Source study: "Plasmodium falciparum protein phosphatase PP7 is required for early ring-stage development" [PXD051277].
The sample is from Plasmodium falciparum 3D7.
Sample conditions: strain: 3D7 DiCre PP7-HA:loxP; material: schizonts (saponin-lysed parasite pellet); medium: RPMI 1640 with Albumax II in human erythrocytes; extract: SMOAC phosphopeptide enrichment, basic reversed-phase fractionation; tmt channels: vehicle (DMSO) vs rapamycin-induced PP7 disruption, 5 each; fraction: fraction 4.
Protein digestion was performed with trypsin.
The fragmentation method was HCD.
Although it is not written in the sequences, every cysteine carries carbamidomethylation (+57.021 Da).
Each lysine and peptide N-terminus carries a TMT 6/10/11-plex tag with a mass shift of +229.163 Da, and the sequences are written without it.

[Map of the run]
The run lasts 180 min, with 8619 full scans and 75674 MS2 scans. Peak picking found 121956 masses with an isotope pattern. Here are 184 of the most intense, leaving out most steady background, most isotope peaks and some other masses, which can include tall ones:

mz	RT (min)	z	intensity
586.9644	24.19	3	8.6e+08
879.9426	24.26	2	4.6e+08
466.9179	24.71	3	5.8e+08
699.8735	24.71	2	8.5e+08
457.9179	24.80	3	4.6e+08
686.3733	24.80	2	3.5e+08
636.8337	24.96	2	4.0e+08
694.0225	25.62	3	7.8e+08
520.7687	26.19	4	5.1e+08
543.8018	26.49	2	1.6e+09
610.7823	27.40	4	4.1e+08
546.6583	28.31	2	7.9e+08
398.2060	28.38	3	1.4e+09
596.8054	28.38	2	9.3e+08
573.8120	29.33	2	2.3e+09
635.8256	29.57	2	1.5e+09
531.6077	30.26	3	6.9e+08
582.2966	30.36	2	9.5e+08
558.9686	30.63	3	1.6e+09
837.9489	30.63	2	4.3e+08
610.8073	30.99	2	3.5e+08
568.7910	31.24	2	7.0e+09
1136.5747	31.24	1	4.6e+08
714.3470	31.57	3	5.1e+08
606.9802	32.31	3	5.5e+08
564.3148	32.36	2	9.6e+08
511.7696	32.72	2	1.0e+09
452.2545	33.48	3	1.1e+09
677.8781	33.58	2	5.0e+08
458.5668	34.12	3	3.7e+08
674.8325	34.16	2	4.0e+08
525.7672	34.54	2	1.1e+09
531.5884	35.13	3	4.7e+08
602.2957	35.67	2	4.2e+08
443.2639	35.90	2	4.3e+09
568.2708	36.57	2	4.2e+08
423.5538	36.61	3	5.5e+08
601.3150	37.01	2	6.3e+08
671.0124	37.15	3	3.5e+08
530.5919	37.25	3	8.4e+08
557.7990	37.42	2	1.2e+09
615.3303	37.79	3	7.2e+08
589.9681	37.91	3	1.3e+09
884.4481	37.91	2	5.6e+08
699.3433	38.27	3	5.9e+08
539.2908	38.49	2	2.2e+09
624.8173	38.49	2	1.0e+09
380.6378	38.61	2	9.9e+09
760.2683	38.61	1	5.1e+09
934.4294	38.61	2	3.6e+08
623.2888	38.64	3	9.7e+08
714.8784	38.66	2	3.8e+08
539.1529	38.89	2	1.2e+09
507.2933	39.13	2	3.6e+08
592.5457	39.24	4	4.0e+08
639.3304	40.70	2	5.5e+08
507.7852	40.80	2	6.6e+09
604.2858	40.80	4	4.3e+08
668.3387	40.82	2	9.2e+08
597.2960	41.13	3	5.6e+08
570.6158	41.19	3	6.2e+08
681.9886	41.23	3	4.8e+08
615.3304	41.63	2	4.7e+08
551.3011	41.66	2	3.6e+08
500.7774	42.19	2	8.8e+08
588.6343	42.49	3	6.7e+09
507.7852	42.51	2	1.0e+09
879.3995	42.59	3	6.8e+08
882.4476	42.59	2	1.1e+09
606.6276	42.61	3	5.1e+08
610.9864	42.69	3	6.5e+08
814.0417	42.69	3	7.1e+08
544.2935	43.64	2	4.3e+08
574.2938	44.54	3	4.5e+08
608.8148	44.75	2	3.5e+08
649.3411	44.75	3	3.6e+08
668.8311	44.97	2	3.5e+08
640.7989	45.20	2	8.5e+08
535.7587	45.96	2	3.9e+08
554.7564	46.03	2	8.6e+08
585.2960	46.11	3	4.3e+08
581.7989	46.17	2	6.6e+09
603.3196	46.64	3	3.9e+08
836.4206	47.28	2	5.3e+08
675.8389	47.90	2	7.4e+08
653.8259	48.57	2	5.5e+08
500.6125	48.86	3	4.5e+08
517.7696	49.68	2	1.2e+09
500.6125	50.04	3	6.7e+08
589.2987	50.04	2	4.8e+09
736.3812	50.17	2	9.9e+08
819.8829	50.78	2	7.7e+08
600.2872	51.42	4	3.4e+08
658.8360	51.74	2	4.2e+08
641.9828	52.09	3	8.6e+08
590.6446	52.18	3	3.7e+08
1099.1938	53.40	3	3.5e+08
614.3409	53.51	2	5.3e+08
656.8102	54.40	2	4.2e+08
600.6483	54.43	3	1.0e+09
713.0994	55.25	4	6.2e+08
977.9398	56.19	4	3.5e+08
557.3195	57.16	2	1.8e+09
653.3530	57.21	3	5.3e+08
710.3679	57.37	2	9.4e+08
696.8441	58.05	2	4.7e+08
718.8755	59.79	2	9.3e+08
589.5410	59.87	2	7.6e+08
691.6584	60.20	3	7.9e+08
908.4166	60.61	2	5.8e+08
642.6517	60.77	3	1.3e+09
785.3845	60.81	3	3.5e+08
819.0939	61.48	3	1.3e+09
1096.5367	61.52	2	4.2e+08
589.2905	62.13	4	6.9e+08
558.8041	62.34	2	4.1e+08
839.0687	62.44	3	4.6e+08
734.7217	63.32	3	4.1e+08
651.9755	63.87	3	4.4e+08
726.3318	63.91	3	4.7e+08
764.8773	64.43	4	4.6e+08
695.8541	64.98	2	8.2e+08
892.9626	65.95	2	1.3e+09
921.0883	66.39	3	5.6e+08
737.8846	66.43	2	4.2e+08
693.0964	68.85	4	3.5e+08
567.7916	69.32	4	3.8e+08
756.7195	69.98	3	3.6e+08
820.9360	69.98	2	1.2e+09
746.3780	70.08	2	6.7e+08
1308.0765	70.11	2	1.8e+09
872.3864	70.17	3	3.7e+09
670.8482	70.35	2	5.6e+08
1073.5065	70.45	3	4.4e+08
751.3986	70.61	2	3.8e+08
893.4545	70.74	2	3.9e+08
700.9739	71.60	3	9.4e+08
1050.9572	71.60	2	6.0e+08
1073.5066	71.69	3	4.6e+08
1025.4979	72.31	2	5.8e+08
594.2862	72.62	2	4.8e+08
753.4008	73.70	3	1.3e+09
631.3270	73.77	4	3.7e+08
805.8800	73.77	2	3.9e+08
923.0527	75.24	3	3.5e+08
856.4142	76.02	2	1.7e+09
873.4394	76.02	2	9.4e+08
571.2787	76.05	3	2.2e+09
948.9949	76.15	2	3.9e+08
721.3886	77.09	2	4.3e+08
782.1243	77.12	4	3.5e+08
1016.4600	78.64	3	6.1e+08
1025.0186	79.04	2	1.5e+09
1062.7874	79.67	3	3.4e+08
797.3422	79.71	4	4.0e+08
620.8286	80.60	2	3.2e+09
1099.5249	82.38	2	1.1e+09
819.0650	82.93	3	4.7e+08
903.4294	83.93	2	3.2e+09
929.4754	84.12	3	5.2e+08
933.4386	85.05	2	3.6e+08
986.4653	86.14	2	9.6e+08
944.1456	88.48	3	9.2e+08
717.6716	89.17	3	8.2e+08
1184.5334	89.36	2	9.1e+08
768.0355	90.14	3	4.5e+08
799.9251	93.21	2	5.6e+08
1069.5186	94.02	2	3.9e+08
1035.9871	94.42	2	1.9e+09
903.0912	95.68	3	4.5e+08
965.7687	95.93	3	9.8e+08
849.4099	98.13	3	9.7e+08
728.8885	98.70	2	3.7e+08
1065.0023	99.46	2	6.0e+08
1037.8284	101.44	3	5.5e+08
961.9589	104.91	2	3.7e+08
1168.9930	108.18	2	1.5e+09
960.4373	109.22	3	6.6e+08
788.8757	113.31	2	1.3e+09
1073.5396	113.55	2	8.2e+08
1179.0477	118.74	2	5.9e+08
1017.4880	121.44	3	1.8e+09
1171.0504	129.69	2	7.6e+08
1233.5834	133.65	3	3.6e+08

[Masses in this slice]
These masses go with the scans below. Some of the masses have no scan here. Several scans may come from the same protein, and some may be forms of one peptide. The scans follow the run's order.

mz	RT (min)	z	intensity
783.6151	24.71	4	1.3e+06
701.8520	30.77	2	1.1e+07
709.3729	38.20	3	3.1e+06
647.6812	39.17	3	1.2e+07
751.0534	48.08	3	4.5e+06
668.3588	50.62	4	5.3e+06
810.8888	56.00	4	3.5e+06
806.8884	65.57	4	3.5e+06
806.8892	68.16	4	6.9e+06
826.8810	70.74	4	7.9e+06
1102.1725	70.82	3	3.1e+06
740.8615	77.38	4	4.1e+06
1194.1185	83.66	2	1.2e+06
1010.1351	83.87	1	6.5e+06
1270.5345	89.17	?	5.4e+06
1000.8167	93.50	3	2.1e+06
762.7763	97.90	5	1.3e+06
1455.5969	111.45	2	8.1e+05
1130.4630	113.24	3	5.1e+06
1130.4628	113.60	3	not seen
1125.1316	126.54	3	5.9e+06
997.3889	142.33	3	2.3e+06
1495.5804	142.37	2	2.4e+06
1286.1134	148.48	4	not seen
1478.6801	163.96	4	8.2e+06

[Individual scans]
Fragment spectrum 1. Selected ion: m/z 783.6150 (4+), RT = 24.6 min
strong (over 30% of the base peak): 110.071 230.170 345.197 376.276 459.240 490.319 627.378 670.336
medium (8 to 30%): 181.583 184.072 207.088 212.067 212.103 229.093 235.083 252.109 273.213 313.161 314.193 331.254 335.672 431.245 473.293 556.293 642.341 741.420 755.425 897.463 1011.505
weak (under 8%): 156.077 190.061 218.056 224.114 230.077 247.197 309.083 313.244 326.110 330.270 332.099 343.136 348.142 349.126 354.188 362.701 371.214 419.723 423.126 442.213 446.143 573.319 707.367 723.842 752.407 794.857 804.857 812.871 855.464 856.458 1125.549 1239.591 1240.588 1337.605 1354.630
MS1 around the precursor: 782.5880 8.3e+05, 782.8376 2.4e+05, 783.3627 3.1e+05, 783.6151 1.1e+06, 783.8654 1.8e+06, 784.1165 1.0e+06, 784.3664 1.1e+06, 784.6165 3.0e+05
Sequence: DNPNINNNNN(+0.98)HNNTNNNNNNHNK
ID confidence: very weak, 20%
Competing matches: DNPNINNNNNHN(+0.98)NTNNNNNNHNK (very weak, 10%); DNPNINNNN(+0.98)NHNNTNNNNNNHNK (very weak, 10%); DNPNINNNNNHNNTNN(+0.98)NNNNHNK (very weak, 10%)
Protein: Erythrocyte membrane protein pfemp3 (PF3D7_1133200, Q8II32), if the peptide is right
Annotated peaks for the leading candidate: y1 = 376.276 | y2 = 490.319 | y3 = 627.378 | y3++ = 314.193 | y4 = 741.420 | y4++ = 371.214 | y5 = 855.464 | b1 = 345.197 | b2 = 459.240 | b3 = 556.293 | b4 = 670.336 | b6 = 897.463 | b7 = 1011.505 | b8 = 1125.549 | b9 = 1239.591 | b10 = 1354.630 | y2-NH3 = 473.293 | y4-NH3++ = 362.701 | y5-NH3++ = 419.723 | b2-NH3 = 442.213 | b12-NH3++ = 794.857 | a2 = 431.245 | a4 = 642.341 | NP internal = 212.103 | HN-CO internal = 224.114 | NN internal = 229.093 | NN(+0.98) internal = 230.077 | HN internal = 252.109 | NNN internal = 343.136 | immonium H = 110.071 | intact tag = 230.170 | b9 isotope = 1240.588

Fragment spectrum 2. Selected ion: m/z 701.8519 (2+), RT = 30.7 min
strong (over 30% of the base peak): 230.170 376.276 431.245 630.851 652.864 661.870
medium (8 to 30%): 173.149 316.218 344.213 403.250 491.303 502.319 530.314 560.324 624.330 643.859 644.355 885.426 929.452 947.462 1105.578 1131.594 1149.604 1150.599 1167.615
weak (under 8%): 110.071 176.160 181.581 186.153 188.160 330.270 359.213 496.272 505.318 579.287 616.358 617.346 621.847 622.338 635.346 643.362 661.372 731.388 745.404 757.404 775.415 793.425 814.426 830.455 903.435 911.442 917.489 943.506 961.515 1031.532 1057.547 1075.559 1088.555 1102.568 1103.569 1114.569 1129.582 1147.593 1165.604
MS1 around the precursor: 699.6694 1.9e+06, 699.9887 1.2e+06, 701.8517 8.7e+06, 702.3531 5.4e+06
Sequence: NSVNTS(+79.97)DK
ID confidence: very strong, 98%
Competing matches: none found
Protein: Erythrocyte membrane protein pfemp3 (PF3D7_1133200, Q8II32)
Annotated peaks: y1 = 376.276 | y2 = 491.303 | b1 = 344.213 | b2 = 431.245 | b3 = 530.314 | b4 = 644.355 | b5 = 745.404 | y3-H3PO4 = 560.324 | y4-H3PO4 = 661.372 | y5-H3PO4 = 775.415 | y7-H3PO4 = 961.515 | b6-H3PO4 = 814.426 | b7-H3PO4 = 929.452 | a1 = 316.218 | a2 = 403.250 | a3 = 502.319 | a4 = 616.358 | precursor-H3PO4++ = 652.864 | intact tag = 230.170

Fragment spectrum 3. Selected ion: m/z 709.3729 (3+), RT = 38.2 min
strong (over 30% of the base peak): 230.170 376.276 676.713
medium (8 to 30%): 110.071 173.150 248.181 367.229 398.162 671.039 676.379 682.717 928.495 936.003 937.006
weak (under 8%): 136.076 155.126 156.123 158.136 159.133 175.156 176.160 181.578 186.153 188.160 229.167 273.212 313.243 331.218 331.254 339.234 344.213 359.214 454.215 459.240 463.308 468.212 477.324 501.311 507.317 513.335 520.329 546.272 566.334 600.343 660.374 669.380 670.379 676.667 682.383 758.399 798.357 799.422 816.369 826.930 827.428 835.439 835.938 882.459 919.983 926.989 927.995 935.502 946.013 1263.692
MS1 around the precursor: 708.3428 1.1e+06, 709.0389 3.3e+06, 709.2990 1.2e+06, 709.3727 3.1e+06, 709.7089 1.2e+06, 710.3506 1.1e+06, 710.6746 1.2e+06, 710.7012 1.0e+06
Sequence: ERKEES(+79.97)NSNHK selected as M+1
ID confidence: moderate, 70%
Competing matches: ERKEESNS(+79.97)NHK selected as M+1 (very weak, 5%)
Protein: Erythrocyte membrane protein pfemp3 (PF3D7_1133200, Q8II32), if the peptide is right
Annotated peaks for the leading candidate: y1 = 376.276 | y2 = 513.335 | b1 = 359.214 | b4++ = 501.311 | b6-H3PO4++ = 600.343 | a1 = 331.218 | precursor-H3PO4+++ = 676.379 | immonium H = 110.071 | intact tag = 230.170 | precursor-H3PO4+++ isotope = 676.713

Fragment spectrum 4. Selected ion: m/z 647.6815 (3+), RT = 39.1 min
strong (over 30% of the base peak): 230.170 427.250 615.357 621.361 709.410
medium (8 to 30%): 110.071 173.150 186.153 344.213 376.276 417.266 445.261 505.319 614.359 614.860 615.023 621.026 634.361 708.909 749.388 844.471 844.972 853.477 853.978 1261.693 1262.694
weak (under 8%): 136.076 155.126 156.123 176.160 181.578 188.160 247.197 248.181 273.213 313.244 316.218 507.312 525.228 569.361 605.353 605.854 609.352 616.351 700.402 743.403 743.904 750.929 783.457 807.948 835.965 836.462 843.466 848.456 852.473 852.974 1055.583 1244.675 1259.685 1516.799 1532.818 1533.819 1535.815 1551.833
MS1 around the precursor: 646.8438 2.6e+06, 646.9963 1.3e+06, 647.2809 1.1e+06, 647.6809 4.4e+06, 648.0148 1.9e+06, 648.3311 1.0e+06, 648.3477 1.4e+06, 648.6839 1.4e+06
Sequence: NT(+79.97)PNKVDEEK
ID confidence: very strong, 99%
Competing matches: none found
Protein: Erythrocyte membrane protein pfemp3 (PF3D7_1133200, Q8II32)
Annotated peaks: y1 = 376.276 | y2 = 505.319 | y3 = 634.361 | y4 = 749.388 | y5 = 848.456 | y8++ = 708.909 | b1 = 344.213 | b2 = 525.228 | y3-H2O = 616.351 | y8-NH3++ = 700.402 | b2-H3PO4 = 427.250 | b7-H3PO4++ = 605.353 | a1 = 316.218 | precursor-H3PO4+++ = 615.023 | PNK internal = 569.361 | PNKVD internal = 783.457 | intact tag = 230.170 | b7-H3PO4++ isotope = 605.854 | y8++ isotope = 709.410

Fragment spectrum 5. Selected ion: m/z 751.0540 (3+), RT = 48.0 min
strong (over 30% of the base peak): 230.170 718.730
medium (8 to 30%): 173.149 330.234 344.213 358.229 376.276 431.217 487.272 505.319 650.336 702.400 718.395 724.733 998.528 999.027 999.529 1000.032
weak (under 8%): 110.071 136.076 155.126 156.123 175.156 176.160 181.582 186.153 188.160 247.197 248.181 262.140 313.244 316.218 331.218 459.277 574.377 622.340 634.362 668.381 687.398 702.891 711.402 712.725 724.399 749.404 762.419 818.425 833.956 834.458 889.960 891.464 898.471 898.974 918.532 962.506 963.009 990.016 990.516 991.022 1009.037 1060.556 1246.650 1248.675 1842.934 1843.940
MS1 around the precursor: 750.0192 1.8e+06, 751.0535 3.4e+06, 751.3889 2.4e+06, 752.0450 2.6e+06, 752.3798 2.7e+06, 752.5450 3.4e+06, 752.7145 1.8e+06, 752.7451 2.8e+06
Sequence: QEYVS(+79.97)SKEQEEK
ID confidence: strong, 95%
Competing matches: none found
Protein: Erythrocyte membrane protein pfemp3 (PF3D7_1133200, Q8II32)
Annotated peaks: y1 = 376.276 | y2 = 505.319 | y3 = 634.362 | y4 = 762.419 | y5 = 891.464 | y7++ = 668.381 | b1 = 358.229 | b2 = 487.272 | b3 = 650.336 | b4 = 749.404 | y8-H3PO4++ = 702.891 | y10-H3PO4++ = 833.956 | y11-H3PO4++ = 898.471 | b5-H3PO4 = 818.425 | a1 = 330.234 | a2 = 459.277 | a3 = 622.340 | precursor-H3PO4+++ = 718.395 | SKEQ internal = 702.400 | immonium Y = 136.076 | intact tag = 230.170 | y11-H3PO4++ isotope = 898.974

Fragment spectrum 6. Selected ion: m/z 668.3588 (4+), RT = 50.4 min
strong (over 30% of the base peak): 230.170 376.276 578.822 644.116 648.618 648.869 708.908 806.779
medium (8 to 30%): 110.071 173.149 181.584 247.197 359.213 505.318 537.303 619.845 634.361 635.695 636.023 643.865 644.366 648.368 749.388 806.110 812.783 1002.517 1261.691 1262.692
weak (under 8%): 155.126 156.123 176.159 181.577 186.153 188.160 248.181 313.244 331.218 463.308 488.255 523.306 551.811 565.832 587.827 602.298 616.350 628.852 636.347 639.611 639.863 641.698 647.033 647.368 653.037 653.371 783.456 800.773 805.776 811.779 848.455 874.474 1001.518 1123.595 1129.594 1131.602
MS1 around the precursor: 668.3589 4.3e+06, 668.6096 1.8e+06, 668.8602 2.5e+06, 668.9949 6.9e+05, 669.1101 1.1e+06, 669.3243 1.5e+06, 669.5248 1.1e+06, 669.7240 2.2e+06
Compared with scan 4, this peptide measures about 729.38 Da heavier. The peaks in common include that scan's y1, y2, y3, y4, y5 and y8++.
Sequence: EENKNT(+79.97)PNKVDEEK
ID confidence: very strong, 99%
Competing matches: none found
Protein: Erythrocyte membrane protein pfemp3 (PF3D7_1133200, Q8II32)
Annotated peaks: y1 = 376.276 | y2 = 505.318 | y3 = 634.361 | y4 = 749.388 | y5 = 848.455 | y8++ = 708.908 | b1 = 359.213 | b2 = 488.255 | b3 = 602.298 | b5++ = 537.303 | y3-H2O = 616.350 | b6-H3PO4++ = 578.822 | a1 = 331.218 | precursor-H3PO4++++ = 643.865 | PNKVD internal = 783.456 | intact tag = 230.170 | precursor-H3PO4++++ isotope = 644.116 | precursor-H3PO4++++ 2nd isotope = 644.366

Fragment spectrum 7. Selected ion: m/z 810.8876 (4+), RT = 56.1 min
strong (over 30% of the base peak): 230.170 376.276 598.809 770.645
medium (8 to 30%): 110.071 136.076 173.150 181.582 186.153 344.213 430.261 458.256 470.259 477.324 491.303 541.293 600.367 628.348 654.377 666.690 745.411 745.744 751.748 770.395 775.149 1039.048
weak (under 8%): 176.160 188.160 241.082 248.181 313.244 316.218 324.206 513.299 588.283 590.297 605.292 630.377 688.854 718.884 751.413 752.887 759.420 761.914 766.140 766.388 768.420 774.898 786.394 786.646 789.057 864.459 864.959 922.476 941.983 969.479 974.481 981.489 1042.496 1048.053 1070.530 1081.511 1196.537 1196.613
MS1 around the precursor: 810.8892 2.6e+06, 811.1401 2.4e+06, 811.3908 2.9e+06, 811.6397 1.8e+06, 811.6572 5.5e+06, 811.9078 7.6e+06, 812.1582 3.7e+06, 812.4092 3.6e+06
Sequence: NNM(+15.99)INS(+79.97)EDDIKTDQEYERDK
ID confidence: moderate, 70%
Competing matches: NNM(+15.99)INSEDDIKT(+79.97)DQEYERDK (very weak, 25%)
Protein: Erythrocyte membrane protein pfemp3 (PF3D7_1133200, Q8II32)
Annotated peaks for the leading candidate: y1 = 376.276 | y2 = 491.303 | y3++ = 324.206 | y5++ = 470.259 | y7 = 1196.613 | y7++ = 598.809 | y11+++ = 628.348 | y12+++ = 666.690 | b1 = 344.213 | b2 = 458.256 | b3 = 605.292 | y3-NH3 = 630.377 | y4-NH3 = 759.420 | y5-NH3 = 922.476 | y7-NH3++ = 590.297 | b3-CH4SO = 541.293 | b4-CH4SO = 654.377 | b5-CH4SO = 768.420 | a1 = 316.218 | a2 = 430.261 | precursor-H3PO4++++ = 786.394 | immonium Y = 136.076 | intact tag = 230.170 | precursor-H3PO4++++ isotope = 786.646

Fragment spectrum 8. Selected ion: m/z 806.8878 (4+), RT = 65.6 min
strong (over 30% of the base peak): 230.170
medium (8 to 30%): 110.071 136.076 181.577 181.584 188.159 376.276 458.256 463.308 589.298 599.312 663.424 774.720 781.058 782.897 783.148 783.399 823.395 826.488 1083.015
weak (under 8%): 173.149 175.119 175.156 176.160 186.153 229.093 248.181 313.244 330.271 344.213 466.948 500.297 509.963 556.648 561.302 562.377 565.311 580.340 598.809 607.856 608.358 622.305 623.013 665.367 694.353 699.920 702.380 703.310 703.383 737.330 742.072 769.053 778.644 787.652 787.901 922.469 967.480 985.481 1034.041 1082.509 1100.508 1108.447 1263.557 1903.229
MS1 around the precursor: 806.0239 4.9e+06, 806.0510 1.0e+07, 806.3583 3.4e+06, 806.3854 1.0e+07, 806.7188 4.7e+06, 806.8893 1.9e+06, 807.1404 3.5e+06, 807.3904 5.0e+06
Sequence: NNMINS(+79.97)EDDIKTDQEYERDK
ID confidence: weak, 55%
Competing matches: NNMINSEDDIKT(+79.97)DQEYERDK (very weak, 30%)
Protein: Erythrocyte membrane protein pfemp3 (PF3D7_1133200, Q8II32)
Annotated peaks for the leading candidate: y1 = 376.276 | y7++ = 598.809 | b1 = 344.213 | b2 = 458.256 | b3 = 589.298 | b4 = 702.380 | a3 = 561.302 | immonium Y = 136.076 | intact tag = 230.170

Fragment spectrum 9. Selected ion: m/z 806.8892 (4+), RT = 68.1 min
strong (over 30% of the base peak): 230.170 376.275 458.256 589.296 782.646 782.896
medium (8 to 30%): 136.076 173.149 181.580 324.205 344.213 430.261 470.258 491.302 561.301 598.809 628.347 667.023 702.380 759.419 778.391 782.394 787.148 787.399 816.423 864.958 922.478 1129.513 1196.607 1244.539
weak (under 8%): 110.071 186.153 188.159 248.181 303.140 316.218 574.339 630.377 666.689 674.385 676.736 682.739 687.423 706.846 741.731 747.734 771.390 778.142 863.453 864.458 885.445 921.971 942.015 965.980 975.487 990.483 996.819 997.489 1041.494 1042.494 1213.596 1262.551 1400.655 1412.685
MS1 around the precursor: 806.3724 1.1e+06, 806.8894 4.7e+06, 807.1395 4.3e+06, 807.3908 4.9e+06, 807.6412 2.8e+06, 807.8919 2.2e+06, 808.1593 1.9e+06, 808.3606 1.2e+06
Sequence: NNMINS(+79.97)EDDIKTDQEYERDK
ID confidence: very strong, 99%
Competing matches: none found
Protein: Erythrocyte membrane protein pfemp3 (PF3D7_1133200, Q8II32)
Annotated peaks: y1 = 376.275 | y2 = 491.302 | y3++ = 324.205 | y5++ = 470.258 | y7 = 1196.607 | y7++ = 598.809 | y9 = 1412.685 | y9++ = 706.846 | y11++ = 942.015 | y11+++ = 628.347 | y12+++ = 666.689 | b1 = 344.213 | b2 = 458.256 | b3 = 589.296 | b4 = 702.380 | b5 = 816.423 | y3-NH3 = 630.377 | y4-NH3 = 759.419 | y5-NH3 = 922.478 | b6-H3PO4 = 885.445 | b8-H3PO4 = 1129.513 | b9-H3PO4 = 1244.539 | b13-H3PO4++ = 965.980 | a1 = 316.218 | a2 = 430.261 | a3 = 561.301 | a4 = 674.385 | precursor-H3PO4++++ = 782.394 | KTD internal = 574.339 | DIKT internal = 687.423 | immonium Y = 136.076 | intact tag = 230.170 | y12+++ isotope = 667.023 | precursor-H3PO4++++ isotope = 782.646 | precursor-H3PO4++++ 2nd isotope = 782.896

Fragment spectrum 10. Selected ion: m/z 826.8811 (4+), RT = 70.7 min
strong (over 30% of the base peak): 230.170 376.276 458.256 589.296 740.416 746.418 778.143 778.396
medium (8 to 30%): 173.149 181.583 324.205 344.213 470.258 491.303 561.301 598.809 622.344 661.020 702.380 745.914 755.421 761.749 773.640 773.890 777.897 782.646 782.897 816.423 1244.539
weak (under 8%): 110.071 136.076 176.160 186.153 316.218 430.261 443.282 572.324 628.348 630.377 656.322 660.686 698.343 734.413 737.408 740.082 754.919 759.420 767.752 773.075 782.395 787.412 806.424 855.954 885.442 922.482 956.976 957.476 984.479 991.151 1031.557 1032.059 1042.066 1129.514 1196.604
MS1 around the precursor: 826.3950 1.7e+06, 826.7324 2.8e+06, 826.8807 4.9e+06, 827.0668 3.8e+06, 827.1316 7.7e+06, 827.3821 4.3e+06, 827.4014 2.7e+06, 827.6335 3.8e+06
Relative to scan 9, the neutral mass is about 79.97 Da heavier. The peaks in common include that scan's b4, b5, y1, y2, y3++, y5++, y7 and y7++.
Sequence: NNMINS(+79.97)EDDIKT(+79.97)DQEYERDK
ID confidence: very strong, 99%
Competing matches: none found
Protein: Erythrocyte membrane protein pfemp3 (PF3D7_1133200, Q8II32)
Annotated peaks: y1 = 376.276 | y2 = 491.303 | y3++ = 324.205 | y5++ = 470.258 | y7 = 1196.604 | y7++ = 598.809 | y8++ = 656.322 | b1 = 344.213 | b2 = 458.256 | b3 = 589.296 | b4 = 702.380 | b5 = 816.423 | y3-NH3 = 630.377 | y4-NH3 = 759.420 | y5-NH3 = 922.482 | b6-H3PO4 = 885.442 | b8-H3PO4 = 1129.514 | b9-H3PO4 = 1244.539 | a1 = 316.218 | a2 = 430.261 | a3 = 561.301 | immonium Y = 136.076 | intact tag = 230.170

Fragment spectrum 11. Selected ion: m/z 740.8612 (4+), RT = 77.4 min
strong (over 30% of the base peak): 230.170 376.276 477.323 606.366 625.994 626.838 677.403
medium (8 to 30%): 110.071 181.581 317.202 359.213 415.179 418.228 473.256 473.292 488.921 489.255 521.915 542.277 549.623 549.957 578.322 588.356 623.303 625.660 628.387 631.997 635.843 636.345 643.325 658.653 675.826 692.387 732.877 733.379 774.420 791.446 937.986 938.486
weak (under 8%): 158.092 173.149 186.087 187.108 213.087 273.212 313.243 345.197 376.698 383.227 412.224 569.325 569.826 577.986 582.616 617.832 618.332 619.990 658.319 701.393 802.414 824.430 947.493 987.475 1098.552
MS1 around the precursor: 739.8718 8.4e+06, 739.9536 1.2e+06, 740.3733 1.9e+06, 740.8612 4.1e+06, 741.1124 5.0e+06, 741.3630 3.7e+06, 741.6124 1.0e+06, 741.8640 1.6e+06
Sequence: ENS(+79.97)THKDPDLS(+79.97)LDVNAETK
ID confidence: moderate, 80%
Competing matches: ENST(+79.97)HKDPDLS(+79.97)LDVNAETK (very weak, 20%)
Protein: Erythrocyte membrane protein pfemp3 (PF3D7_1133200, Q8II32)
Annotated peaks for the leading candidate: y1 = 376.276 | y2 = 477.323 | y3 = 606.366 | y4 = 677.403 | y5 = 791.446 | b1 = 359.213 | b2 = 473.256 | b7++ = 675.826 | y3-H2O = 588.356 | y5-NH3 = 774.420 | b3-H3PO4 = 542.277 | b6-H3PO4++ = 569.325 | b7-H3PO4++ = 626.838 | b9-H3PO4++ = 732.877 | precursor+++ = 987.475 | NA-CO internal = 158.092 | NA internal = 186.087 | DP internal = 213.087 | KD internal = 473.292 | immonium H = 110.071 | intact tag = 230.170 | b6-H3PO4++ isotope = 569.826 | b9-H3PO4++ isotope = 733.379

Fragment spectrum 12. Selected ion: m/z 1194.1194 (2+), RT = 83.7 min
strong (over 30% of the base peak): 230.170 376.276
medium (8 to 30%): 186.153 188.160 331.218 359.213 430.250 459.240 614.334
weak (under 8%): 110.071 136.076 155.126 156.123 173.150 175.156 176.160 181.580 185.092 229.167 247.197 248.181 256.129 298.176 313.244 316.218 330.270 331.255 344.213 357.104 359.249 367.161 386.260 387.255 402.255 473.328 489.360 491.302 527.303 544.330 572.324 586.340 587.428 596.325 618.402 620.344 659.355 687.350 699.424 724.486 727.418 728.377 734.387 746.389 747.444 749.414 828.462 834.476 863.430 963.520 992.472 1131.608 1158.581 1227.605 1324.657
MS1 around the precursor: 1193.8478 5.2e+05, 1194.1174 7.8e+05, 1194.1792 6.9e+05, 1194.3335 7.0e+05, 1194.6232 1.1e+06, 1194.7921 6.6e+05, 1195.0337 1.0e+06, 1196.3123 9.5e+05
Sequence: NDISS(+79.97)VLKEENEDK
ID confidence: strong, 95%
Competing matches: none found
Protein: Erythrocyte membrane protein pfemp3 (PF3D7_1133200, Q8II32)
Annotated peaks: y1 = 376.276 | y2 = 491.302 | y3 = 620.344 | y4 = 734.387 | y5 = 863.430 | y6 = 992.472 | b1 = 344.213 | b2 = 459.240 | b3 = 572.324 | b4 = 659.355 | y1-NH3 = 359.249 | b5-H3PO4 = 728.377 | a1 = 316.218 | a3 = 544.330 | intact tag = 230.170

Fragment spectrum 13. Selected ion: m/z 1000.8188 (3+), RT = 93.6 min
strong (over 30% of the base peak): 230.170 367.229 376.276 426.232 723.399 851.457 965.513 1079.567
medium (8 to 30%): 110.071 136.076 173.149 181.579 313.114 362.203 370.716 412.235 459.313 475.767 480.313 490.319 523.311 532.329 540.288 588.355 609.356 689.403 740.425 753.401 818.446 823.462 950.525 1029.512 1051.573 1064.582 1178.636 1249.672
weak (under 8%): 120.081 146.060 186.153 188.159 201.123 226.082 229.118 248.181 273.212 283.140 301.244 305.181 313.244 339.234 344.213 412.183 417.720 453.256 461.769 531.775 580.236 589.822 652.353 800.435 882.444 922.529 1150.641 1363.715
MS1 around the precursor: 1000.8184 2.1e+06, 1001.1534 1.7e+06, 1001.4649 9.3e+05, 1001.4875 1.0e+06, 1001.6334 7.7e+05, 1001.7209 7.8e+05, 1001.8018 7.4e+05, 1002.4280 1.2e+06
Sequence: HLENQVEVANVS(+79.97)NEVFETEM(+15.99)K
ID confidence: very strong, 99%
Competing matches: none found
Protein: Erythrocyte membrane protein pfemp3 (PF3D7_1133200, Q8II32)
Annotated peaks: y1 = 376.276 | y2 = 523.311 | y3 = 652.353 | y4 = 753.401 | y5 = 882.444 | y6 = 1029.512 | b1 = 367.229 | b2 = 480.313 | b3 = 609.356 | b3++ = 305.181 | b4 = 723.399 | b4++ = 362.203 | b5 = 851.457 | b5++ = 426.232 | b6 = 950.525 | b6++ = 475.767 | b7 = 1079.567 | b7++ = 540.288 | b8 = 1178.636 | b8++ = 589.822 | b9 = 1249.672 | b10 = 1363.715 | y2-CH4SO = 459.313 | y3-CH4SO = 588.355 | y4-CH4SO = 689.403 | y5-CH4SO = 818.446 | y6-CH4SO = 965.513 | y7-CH4SO = 1064.582 | b5-NH3++ = 417.720 | b7-NH3++ = 531.775 | a1 = 339.234 | a5 = 823.462 | a6 = 922.529 | a7 = 1051.573 | a8 = 1150.641 | VE-CO internal = 201.123 | VE internal = 229.118 | immonium H = 110.071 | immonium F = 120.081 | intact tag = 230.170

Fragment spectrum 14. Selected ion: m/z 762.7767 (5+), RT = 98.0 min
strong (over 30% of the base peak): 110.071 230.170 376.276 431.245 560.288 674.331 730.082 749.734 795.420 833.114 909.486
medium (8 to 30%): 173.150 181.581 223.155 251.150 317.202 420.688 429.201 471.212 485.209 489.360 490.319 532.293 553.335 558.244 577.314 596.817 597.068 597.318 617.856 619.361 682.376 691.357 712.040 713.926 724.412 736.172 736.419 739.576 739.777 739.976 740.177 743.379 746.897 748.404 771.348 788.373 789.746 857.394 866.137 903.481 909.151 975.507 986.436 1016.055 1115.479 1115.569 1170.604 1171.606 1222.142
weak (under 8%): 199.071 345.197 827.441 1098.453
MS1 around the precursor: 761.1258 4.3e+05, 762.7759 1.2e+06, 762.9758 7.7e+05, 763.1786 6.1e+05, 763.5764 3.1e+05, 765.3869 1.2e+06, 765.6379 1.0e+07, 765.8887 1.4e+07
Sequence: SNENNS(+79.97)EEVIHLLRENEEEEKEENK selected as M+1
ID confidence: very strong, 98%
Competing matches: none found
Protein: Erythrocyte membrane protein pfemp3 (PF3D7_1133200, Q8II32)
Annotated peaks: y1 = 376.276 | y2 = 490.319 | y3 = 619.361 | y4 = 748.404 | y5++ = 553.335 | y6++ = 617.856 | y7++ = 682.376 | y8++ = 746.897 | y13+++ = 712.040 | y14+++ = 749.734 | y15+++ = 795.420 | y16+++ = 833.114 | y17+++ = 866.137 | y18+++ = 909.151 | b1 = 317.202 | b2 = 431.245 | b3 = 560.288 | b4 = 674.331 | b5 = 788.373 | b5-NH3 = 771.348 | b6-H3PO4 = 857.394 | b7-H3PO4 = 986.436 | b8-H3PO4 = 1115.479 | a3 = 532.293 | IH-CO internal = 223.155 | IH internal = 251.150 | immonium H = 110.071 | intact tag = 230.170 | y18+++ isotope = 909.486

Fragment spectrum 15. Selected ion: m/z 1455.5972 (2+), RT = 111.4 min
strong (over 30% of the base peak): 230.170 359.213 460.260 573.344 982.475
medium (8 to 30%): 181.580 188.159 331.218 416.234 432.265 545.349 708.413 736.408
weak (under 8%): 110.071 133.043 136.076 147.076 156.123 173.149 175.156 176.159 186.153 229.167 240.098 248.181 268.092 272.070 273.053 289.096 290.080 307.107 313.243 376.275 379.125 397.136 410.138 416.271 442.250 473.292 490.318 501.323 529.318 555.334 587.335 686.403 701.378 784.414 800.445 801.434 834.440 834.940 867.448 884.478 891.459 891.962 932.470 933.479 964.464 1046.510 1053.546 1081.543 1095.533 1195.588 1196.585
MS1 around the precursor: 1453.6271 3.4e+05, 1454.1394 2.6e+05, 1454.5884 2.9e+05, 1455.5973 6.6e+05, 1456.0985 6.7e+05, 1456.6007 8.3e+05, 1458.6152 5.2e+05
Sequence: ETLYMDVNKDNTES(+79.97)S(+79.97)EECQ
ID confidence: very weak, 35%
Competing matches: ETLYMDVNKDNT(+79.97)ESS(+79.97)EECQ (very weak, 35%); ETLYMDVNKDNT(+79.97)ES(+79.97)SEECQ (very weak, 30%)
Protein: Casein kinase II subunit beta (PF3D7_1342400, Q8IDR5)
Annotated peaks for the leading candidate: y1 = 147.076 | y2 = 307.107 | b1 = 359.213 | b2 = 460.260 | b3 = 573.344 | b4 = 736.408 | b5 = 867.448 | b6 = 982.475 | b7 = 1081.543 | b8 = 1195.588 | b10++ = 834.440 | b11++ = 891.459 | y2-H2O = 289.096 | y2-NH3 = 290.080 | b2-H2O = 442.250 | b3-H2O = 555.334 | b6-H2O = 964.464 | b12-NH3++ = 933.479 | a1 = 331.218 | a2 = 432.265 | a3 = 545.349 | a4 = 708.413 | a7 = 1053.546 | YMD internal = 410.138 | KD internal = 473.292 | NKD internal = 587.335 | DVNK internal = 686.403 | NKDN internal = 701.378 | immonium C(cam) = 133.043 | immonium Y = 136.076 | intact tag = 230.170 | b10++ isotope = 834.940 | b11++ isotope = 891.962 | b8 isotope = 1196.585

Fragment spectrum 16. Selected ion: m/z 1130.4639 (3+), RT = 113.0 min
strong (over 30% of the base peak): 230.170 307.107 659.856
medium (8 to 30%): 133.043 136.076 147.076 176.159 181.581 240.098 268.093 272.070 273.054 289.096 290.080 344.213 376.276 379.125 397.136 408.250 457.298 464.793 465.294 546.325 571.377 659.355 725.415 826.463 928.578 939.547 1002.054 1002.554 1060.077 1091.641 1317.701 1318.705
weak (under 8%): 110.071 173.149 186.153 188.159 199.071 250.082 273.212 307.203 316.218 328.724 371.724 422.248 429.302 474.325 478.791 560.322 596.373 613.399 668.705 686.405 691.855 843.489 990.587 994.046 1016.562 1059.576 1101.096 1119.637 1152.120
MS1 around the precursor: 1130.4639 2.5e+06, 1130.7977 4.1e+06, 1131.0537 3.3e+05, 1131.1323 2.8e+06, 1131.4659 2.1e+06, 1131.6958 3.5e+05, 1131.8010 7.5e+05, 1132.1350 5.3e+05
Sequence: NIRETLYM(+15.99)DVNKDNT(+79.97)ES(+79.97)S(+79.97)EECQ
ID confidence: moderate, 75%
Competing matches: none found
Protein: Casein kinase II subunit beta (PF3D7_1342400, Q8IDR5), if the peptide is right
Annotated peaks: y1 = 147.076 | y2 = 307.107 | b1 = 344.213 | b2 = 457.298 | b3 = 613.399 | b3++ = 307.203 | b4++ = 371.724 | b5 = 843.489 | b5++ = 422.248 | b6++ = 478.791 | b7 = 1119.637 | b7++ = 560.322 | y2-H2O = 289.096 | y2-NH3 = 290.080 | b3-NH3 = 596.373 | b4-NH3 = 725.415 | b5-NH3 = 826.463 | b6-NH3 = 939.547 | b9-CH4SO = 1317.701 | a1 = 316.218 | a2 = 429.302 | a7 = 1091.641 | VNK internal = 571.377 | DVNK internal = 686.405 | immonium C(cam) = 133.043 | immonium Y = 136.076 | intact tag = 230.170 | b9-CH4SO isotope = 1318.705

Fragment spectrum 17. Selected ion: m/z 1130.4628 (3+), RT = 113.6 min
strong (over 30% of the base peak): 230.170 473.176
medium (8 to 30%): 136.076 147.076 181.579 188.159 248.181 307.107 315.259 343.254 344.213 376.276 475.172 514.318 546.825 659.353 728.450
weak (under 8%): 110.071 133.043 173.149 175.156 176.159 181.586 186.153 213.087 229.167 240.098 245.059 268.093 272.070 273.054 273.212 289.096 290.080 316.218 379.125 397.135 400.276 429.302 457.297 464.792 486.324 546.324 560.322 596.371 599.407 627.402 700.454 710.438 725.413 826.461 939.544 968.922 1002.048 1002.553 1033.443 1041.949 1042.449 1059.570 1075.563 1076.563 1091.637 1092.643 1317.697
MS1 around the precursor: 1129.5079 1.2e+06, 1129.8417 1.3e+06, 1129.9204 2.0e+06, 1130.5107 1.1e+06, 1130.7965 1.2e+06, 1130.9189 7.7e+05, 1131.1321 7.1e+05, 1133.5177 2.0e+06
Sequence: NIRETLYM(+15.99)DVNKDNT(+79.97)ES(+79.97)S(+79.97)EECQ
ID confidence: weak, 45%
Competing matches: none found
Protein: Casein kinase II subunit beta (PF3D7_1342400, Q8IDR5), if the peptide is right
Annotated peaks: y1 = 147.076 | y2 = 307.107 | b1 = 344.213 | b2 = 457.297 | b7++ = 560.322 | y2-H2O = 289.096 | y2-NH3 = 290.080 | b3-NH3 = 596.371 | b4-NH3 = 725.413 | b5-NH3 = 826.461 | b6-NH3 = 939.544 | b9-CH4SO = 1317.697 | a1 = 316.218 | a2 = 429.302 | immonium C(cam) = 133.043 | immonium Y = 136.076 | intact tag = 230.170

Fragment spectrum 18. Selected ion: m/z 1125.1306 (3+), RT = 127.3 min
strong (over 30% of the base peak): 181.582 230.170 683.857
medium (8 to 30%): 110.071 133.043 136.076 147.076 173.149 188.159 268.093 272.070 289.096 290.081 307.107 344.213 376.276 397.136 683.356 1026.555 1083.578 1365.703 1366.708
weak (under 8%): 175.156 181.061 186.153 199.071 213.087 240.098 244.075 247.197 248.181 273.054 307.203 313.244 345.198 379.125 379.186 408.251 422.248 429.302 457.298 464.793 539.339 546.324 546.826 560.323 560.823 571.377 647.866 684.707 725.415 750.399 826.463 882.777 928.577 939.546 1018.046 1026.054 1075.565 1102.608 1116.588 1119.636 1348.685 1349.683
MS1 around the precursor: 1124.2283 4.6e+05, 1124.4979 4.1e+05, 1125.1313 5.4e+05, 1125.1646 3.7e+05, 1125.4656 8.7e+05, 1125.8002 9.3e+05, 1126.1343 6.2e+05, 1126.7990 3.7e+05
Sequence: NIRETLYMDVNKDNT(+79.97)ES(+79.97)S(+79.97)EECQ
ID confidence: moderate, 80%
Competing matches: none found
Protein: Casein kinase II subunit beta (PF3D7_1342400, Q8IDR5), if the peptide is right
Annotated peaks: y1 = 147.076 | y2 = 307.107 | b1 = 344.213 | b2 = 457.298 | b3++ = 307.203 | b5++ = 422.248 | b7 = 1119.636 | b7++ = 560.323 | b9 = 1365.703 | b9++ = 683.356 | b13++ = 1026.054 | y2-H2O = 289.096 | y2-NH3 = 290.081 | b4-NH3 = 725.415 | b5-NH3 = 826.463 | b6-NH3 = 939.546 | b7-NH3 = 1102.608 | b9-NH3 = 1348.685 | a2 = 429.302 | VNK internal = 571.377 | immonium C(cam) = 133.043 | immonium Y = 136.076 | intact tag = 230.170 | b7++ isotope = 560.823 | b9-NH3 isotope = 1349.683 | b9 isotope = 1366.708

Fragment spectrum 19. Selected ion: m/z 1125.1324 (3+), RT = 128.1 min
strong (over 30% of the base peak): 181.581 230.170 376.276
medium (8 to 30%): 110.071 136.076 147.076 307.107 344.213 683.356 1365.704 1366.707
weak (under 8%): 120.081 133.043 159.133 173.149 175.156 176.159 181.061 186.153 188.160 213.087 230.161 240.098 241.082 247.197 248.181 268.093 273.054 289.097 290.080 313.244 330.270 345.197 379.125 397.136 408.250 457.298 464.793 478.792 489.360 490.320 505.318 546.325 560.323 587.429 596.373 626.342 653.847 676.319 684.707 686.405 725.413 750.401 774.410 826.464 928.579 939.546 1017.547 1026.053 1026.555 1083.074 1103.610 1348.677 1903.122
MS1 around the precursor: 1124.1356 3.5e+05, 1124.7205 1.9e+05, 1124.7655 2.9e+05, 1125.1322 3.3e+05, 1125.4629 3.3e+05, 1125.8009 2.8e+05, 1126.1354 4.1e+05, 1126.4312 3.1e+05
Sequence: NIRETLYMDVNKDNT(+79.97)ES(+79.97)S(+79.97)EECQ
ID confidence: strong, 85%
Competing matches: none found
Protein: Casein kinase II subunit beta (PF3D7_1342400, Q8IDR5)
Annotated peaks: y1 = 147.076 | y2 = 307.107 | b1 = 344.213 | b2 = 457.298 | b6++ = 478.792 | b7++ = 560.323 | b9 = 1365.704 | b9++ = 683.356 | b13++ = 1026.053 | b14++ = 1083.074 | y2-H2O = 289.097 | y2-NH3 = 290.080 | b3-NH3 = 596.373 | b4-NH3 = 725.413 | b5-NH3 = 826.464 | b6-NH3 = 939.546 | b9-NH3 = 1348.677 | b13-NH3++ = 1017.547 | DVNK internal = 686.405 | immonium C(cam) = 133.043 | immonium Y = 136.076 | intact tag = 230.170 | b13++ isotope = 1026.555 | b9 isotope = 1366.707

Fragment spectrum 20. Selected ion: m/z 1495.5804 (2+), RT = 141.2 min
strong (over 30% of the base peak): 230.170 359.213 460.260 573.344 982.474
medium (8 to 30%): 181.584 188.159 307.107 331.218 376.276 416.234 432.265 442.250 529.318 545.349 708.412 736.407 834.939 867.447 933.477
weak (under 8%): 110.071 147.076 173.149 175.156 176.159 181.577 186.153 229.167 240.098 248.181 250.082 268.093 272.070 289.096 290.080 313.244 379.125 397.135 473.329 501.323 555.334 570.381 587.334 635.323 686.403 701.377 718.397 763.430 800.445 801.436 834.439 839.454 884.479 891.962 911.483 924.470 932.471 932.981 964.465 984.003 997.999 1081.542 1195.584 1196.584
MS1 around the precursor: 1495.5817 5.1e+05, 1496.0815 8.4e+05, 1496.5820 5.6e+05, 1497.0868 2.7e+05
Relative to scan 19, the neutral mass is about 383.23 Da lighter. Recurring here: scan 19's y1 and y2. Moved by the same mass, divided by the ion's charge: scan 19's b9 to 982.474 (b6 here), b13++ to 834.439 (b10++ here).
Sequence: ETLYMDVNKDNT(+79.97)ES(+79.97)S(+79.97)EECQ
ID confidence: strong, 95%
Competing matches: none found
Protein: Casein kinase II subunit beta (PF3D7_1342400, Q8IDR5)
Annotated peaks: y1 = 147.076 | y2 = 307.107 | b1 = 359.213 | b2 = 460.260 | b3 = 573.344 | b4 = 736.407 | b5 = 867.447 | b6 = 982.474 | b7 = 1081.542 | b8 = 1195.584 | b10++ = 834.439 | y2-H2O = 289.096 | y2-NH3 = 290.080 | b2-H2O = 442.250 | b3-H2O = 555.334 | b4-H2O = 718.397 | b6-H2O = 964.465 | b12-H3PO4++ = 932.981 | a1 = 331.218 | a2 = 432.265 | a3 = 545.349 | a4 = 708.412 | a5 = 839.454 | NKD internal = 587.334 | DVNK internal = 686.403 | NKDN internal = 701.377 | intact tag = 230.170 | b10++ isotope = 834.939 | b8 isotope = 1196.584

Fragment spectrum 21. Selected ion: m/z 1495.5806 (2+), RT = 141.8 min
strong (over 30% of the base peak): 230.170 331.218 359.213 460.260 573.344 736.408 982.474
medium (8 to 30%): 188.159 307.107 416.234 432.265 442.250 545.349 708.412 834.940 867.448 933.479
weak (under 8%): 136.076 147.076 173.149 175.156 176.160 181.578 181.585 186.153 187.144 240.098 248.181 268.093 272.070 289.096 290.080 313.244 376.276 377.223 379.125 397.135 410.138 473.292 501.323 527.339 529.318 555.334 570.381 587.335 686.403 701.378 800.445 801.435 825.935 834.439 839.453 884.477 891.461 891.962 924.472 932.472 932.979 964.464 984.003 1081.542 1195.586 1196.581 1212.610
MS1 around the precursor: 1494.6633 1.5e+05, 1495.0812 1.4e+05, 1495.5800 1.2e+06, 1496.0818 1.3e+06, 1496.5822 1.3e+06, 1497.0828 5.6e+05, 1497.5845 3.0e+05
Same precursor as scan 20. Shared peaks include scan 20's b4, b5, b6, b7, b8, b10++, y1 and y2.
Sequence: ETLYMDVNKDNT(+79.97)ES(+79.97)S(+79.97)EECQ
ID confidence: strong, 95%
Competing matches: none found
Protein: Casein kinase II subunit beta (PF3D7_1342400, Q8IDR5)
Annotated peaks: y1 = 147.076 | y2 = 307.107 | b1 = 359.213 | b2 = 460.260 | b3 = 573.344 | b4 = 736.408 | b5 = 867.448 | b6 = 982.474 | b7 = 1081.542 | b8 = 1195.586 | b10++ = 834.439 | b11++ = 891.461 | y2-H2O = 289.096 | y2-NH3 = 290.080 | b2-H2O = 442.250 | b3-H2O = 555.334 | b6-H2O = 964.464 | b12-H3PO4++ = 932.979 | a1 = 331.218 | a2 = 432.265 | a3 = 545.349 | a4 = 708.412 | a5 = 839.453 | YMD internal = 410.138 | KD internal = 473.292 | NKD internal = 587.335 | DVNK internal = 686.403 | NKDN internal = 701.378 | immonium Y = 136.076 | intact tag = 230.170 | b10++ isotope = 834.940 | b11++ isotope = 891.962 | b12-H3PO4++ isotope = 933.479 | b8 isotope = 1196.581

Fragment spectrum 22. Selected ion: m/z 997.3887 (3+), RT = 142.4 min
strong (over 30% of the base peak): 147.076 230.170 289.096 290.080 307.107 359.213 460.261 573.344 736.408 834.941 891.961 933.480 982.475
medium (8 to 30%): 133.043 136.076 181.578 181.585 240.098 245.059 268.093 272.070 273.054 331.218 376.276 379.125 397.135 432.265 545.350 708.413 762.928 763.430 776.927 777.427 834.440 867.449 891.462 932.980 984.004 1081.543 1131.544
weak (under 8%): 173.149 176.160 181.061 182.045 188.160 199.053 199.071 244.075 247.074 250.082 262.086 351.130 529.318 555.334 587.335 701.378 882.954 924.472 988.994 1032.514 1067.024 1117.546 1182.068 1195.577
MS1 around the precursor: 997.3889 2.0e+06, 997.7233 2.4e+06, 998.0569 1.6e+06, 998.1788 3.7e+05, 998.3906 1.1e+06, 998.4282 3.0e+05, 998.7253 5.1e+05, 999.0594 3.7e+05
The same neutral mass as scan 20, at another charge. Shared peaks include that scan's b4, b5, b6, b7, b8, b10++, y1 and y2.
Sequence: ETLYMDVNKDNT(+79.97)ES(+79.97)S(+79.97)EECQ
ID confidence: very strong, 98%
Competing matches: none found
Protein: Casein kinase II subunit beta (PF3D7_1342400, Q8IDR5)
Annotated peaks: y1 = 147.076 | y2 = 307.107 | b1 = 359.213 | b2 = 460.261 | b3 = 573.344 | b4 = 736.408 | b5 = 867.449 | b6 = 982.475 | b7 = 1081.543 | b8 = 1195.577 | b9++ = 776.927 | b10++ = 834.440 | b11++ = 891.462 | y2-H2O = 289.096 | y2-NH3 = 290.080 | b3-H2O = 555.334 | b11-NH3++ = 882.954 | b12-H3PO4++ = 932.980 | a1 = 331.218 | a2 = 432.265 | a3 = 545.350 | a4 = 708.413 | MD internal = 247.074 | NKD internal = 587.335 | NKDN internal = 701.378 | immonium C(cam) = 133.043 | immonium Y = 136.076 | intact tag = 230.170 | b9++ isotope = 777.427 | b10++ isotope = 834.941 | b11++ isotope = 891.961 | b12-H3PO4++ isotope = 933.480

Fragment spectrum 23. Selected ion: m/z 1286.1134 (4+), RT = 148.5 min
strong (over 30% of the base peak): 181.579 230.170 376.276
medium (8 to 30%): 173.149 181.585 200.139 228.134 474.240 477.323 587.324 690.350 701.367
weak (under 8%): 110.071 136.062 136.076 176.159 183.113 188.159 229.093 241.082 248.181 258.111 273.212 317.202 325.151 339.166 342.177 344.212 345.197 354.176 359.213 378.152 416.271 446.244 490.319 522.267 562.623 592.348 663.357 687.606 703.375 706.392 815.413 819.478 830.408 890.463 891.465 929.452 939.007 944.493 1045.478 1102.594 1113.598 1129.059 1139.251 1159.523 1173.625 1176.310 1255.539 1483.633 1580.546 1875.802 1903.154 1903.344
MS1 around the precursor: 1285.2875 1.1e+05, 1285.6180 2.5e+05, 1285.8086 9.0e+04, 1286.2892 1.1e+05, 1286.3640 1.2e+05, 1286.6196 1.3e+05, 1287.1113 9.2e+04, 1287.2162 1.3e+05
Sequence: DELNNNDNNNNLLNIQNVEIM(+15.99)EYAES(+79.97)IKS(+79.97)DNIINDTK
ID confidence: weak, 45%
Competing matches: DELNNNDNNNNLLNIQNVEIM(+15.99)EY(+79.97)AESIKS(+79.97)DNIINDTK (very weak, 25%); DELNNNDNNNNLLNIQNVEIM(+15.99)EY(+79.97)AES(+79.97)IKSDNIINDTK (very weak, 20%)
Protein: Erythrocyte membrane protein pfemp3 (PF3D7_1133200, Q8II32)
Annotated peaks for the leading candidate: y1 = 376.276 | y2 = 477.323 | y3 = 592.348 | y4 = 706.392 | y5 = 819.478 | b1 = 345.197 | b2 = 474.240 | b3 = 587.324 | b4 = 701.367 | b5 = 815.413 | b6 = 929.452 | b9-NH3 = 1255.539 | b11-NH3 = 1483.633 | a1 = 317.202 | a2 = 446.244 | LNN internal = 342.177 | immonium Y = 136.076 | intact tag = 230.170

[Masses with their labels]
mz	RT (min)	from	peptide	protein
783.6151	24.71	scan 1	DNPNINNNNN(+0.98)HNNTNNNNNNHNK (only a guess)	Erythrocyte membrane protein pfemp3 (Q8II32), if the peptide is right
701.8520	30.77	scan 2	NSVNTS(+79.97)DK	Erythrocyte membrane protein pfemp3 (Q8II32)
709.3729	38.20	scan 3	ERKEES(+79.97)NSNHK selected as M+1 (uncertain)	Erythrocyte membrane protein pfemp3 (Q8II32), if the peptide is right
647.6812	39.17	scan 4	NT(+79.97)PNKVDEEK	Erythrocyte membrane protein pfemp3 (Q8II32)
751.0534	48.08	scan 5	QEYVS(+79.97)SKEQEEK	Erythrocyte membrane protein pfemp3 (Q8II32)
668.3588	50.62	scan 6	EENKNT(+79.97)PNKVDEEK	Erythrocyte membrane protein pfemp3 (Q8II32)
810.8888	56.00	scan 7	NNM(+15.99)INS(+79.97)EDDIKTDQEYERDK (site uncertain)	Erythrocyte membrane protein pfemp3 (Q8II32)
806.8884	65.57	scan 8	NNMINS(+79.97)EDDIKTDQEYERDK (site uncertain)	Erythrocyte membrane protein pfemp3 (Q8II32)
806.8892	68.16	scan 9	NNMINS(+79.97)EDDIKTDQEYERDK	Erythrocyte membrane protein pfemp3 (Q8II32)
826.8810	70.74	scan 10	NNMINS(+79.97)EDDIKT(+79.97)DQEYERDK	Erythrocyte membrane protein pfemp3 (Q8II32)
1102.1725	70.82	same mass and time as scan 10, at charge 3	NNMINS(+79.97)EDDIKT(+79.97)DQEYERDK	Erythrocyte membrane protein pfemp3 (Q8II32)
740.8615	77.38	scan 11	ENS(+79.97)THKDPDLS(+79.97)LDVNAETK (site uncertain)	Erythrocyte membrane protein pfemp3 (Q8II32)
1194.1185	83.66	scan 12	NDISS(+79.97)VLKEENEDK	Erythrocyte membrane protein pfemp3 (Q8II32)
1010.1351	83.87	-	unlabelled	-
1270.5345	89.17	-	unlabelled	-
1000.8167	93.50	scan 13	HLENQVEVANVS(+79.97)NEVFETEM(+15.99)K	Erythrocyte membrane protein pfemp3 (Q8II32)
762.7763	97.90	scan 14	SNENNS(+79.97)EEVIHLLRENEEEEKEENK selected as M+1	Erythrocyte membrane protein pfemp3 (Q8II32)
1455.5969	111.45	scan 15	ETLYMDVNKDNTES(+79.97)S(+79.97)EECQ (site uncertain)	Casein kinase II subunit beta (Q8IDR5)
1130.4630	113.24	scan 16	NIRETLYM(+15.99)DVNKDNT(+79.97)ES(+79.97)S(+79.97)EECQ (uncertain)	Casein kinase II subunit beta (Q8IDR5), if the peptide is right
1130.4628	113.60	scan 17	NIRETLYM(+15.99)DVNKDNT(+79.97)ES(+79.97)S(+79.97)EECQ (only a guess)	Casein kinase II subunit beta (Q8IDR5), if the peptide is right
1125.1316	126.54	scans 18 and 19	NIRETLYMDVNKDNT(+79.97)ES(+79.97)S(+79.97)EECQ	Casein kinase II subunit beta (Q8IDR5)
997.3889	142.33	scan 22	ETLYMDVNKDNT(+79.97)ES(+79.97)S(+79.97)EECQ	Casein kinase II subunit beta (Q8IDR5)
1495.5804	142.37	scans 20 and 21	ETLYMDVNKDNT(+79.97)ES(+79.97)S(+79.97)EECQ	Casein kinase II subunit beta (Q8IDR5)
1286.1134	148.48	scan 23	DELNNNDNNNNLLNIQNVEIM(+15.99)EYAES(+79.97)IKS(+79.97)DNIINDTK (site uncertain)	Erythrocyte membrane protein pfemp3 (Q8II32)
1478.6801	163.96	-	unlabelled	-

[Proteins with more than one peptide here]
- Scans 2, 4, 5, 6, 7, 8, 9, 10, 11, 12, 13, 14 and 23: 10 peptides of Erythrocyte membrane protein pfemp3 (PF3D7_1133200, Q8II32). These scans cover residues 206-219, 562-569, 677-696, 713-737, 932-952, 981-1017, 1032-1043, 1257-1270 and 1274-1292 of its 2072 residues. Scans 1 and 3 may belong here too.
- Scans 15, 19, 20, 21 and 22: 2 peptides of Casein kinase II subunit beta (PF3D7_1342400, Q8IDR5). These scans cover residues 364-385 of its 385 residues. Scans 16, 17 and 18 may belong here too.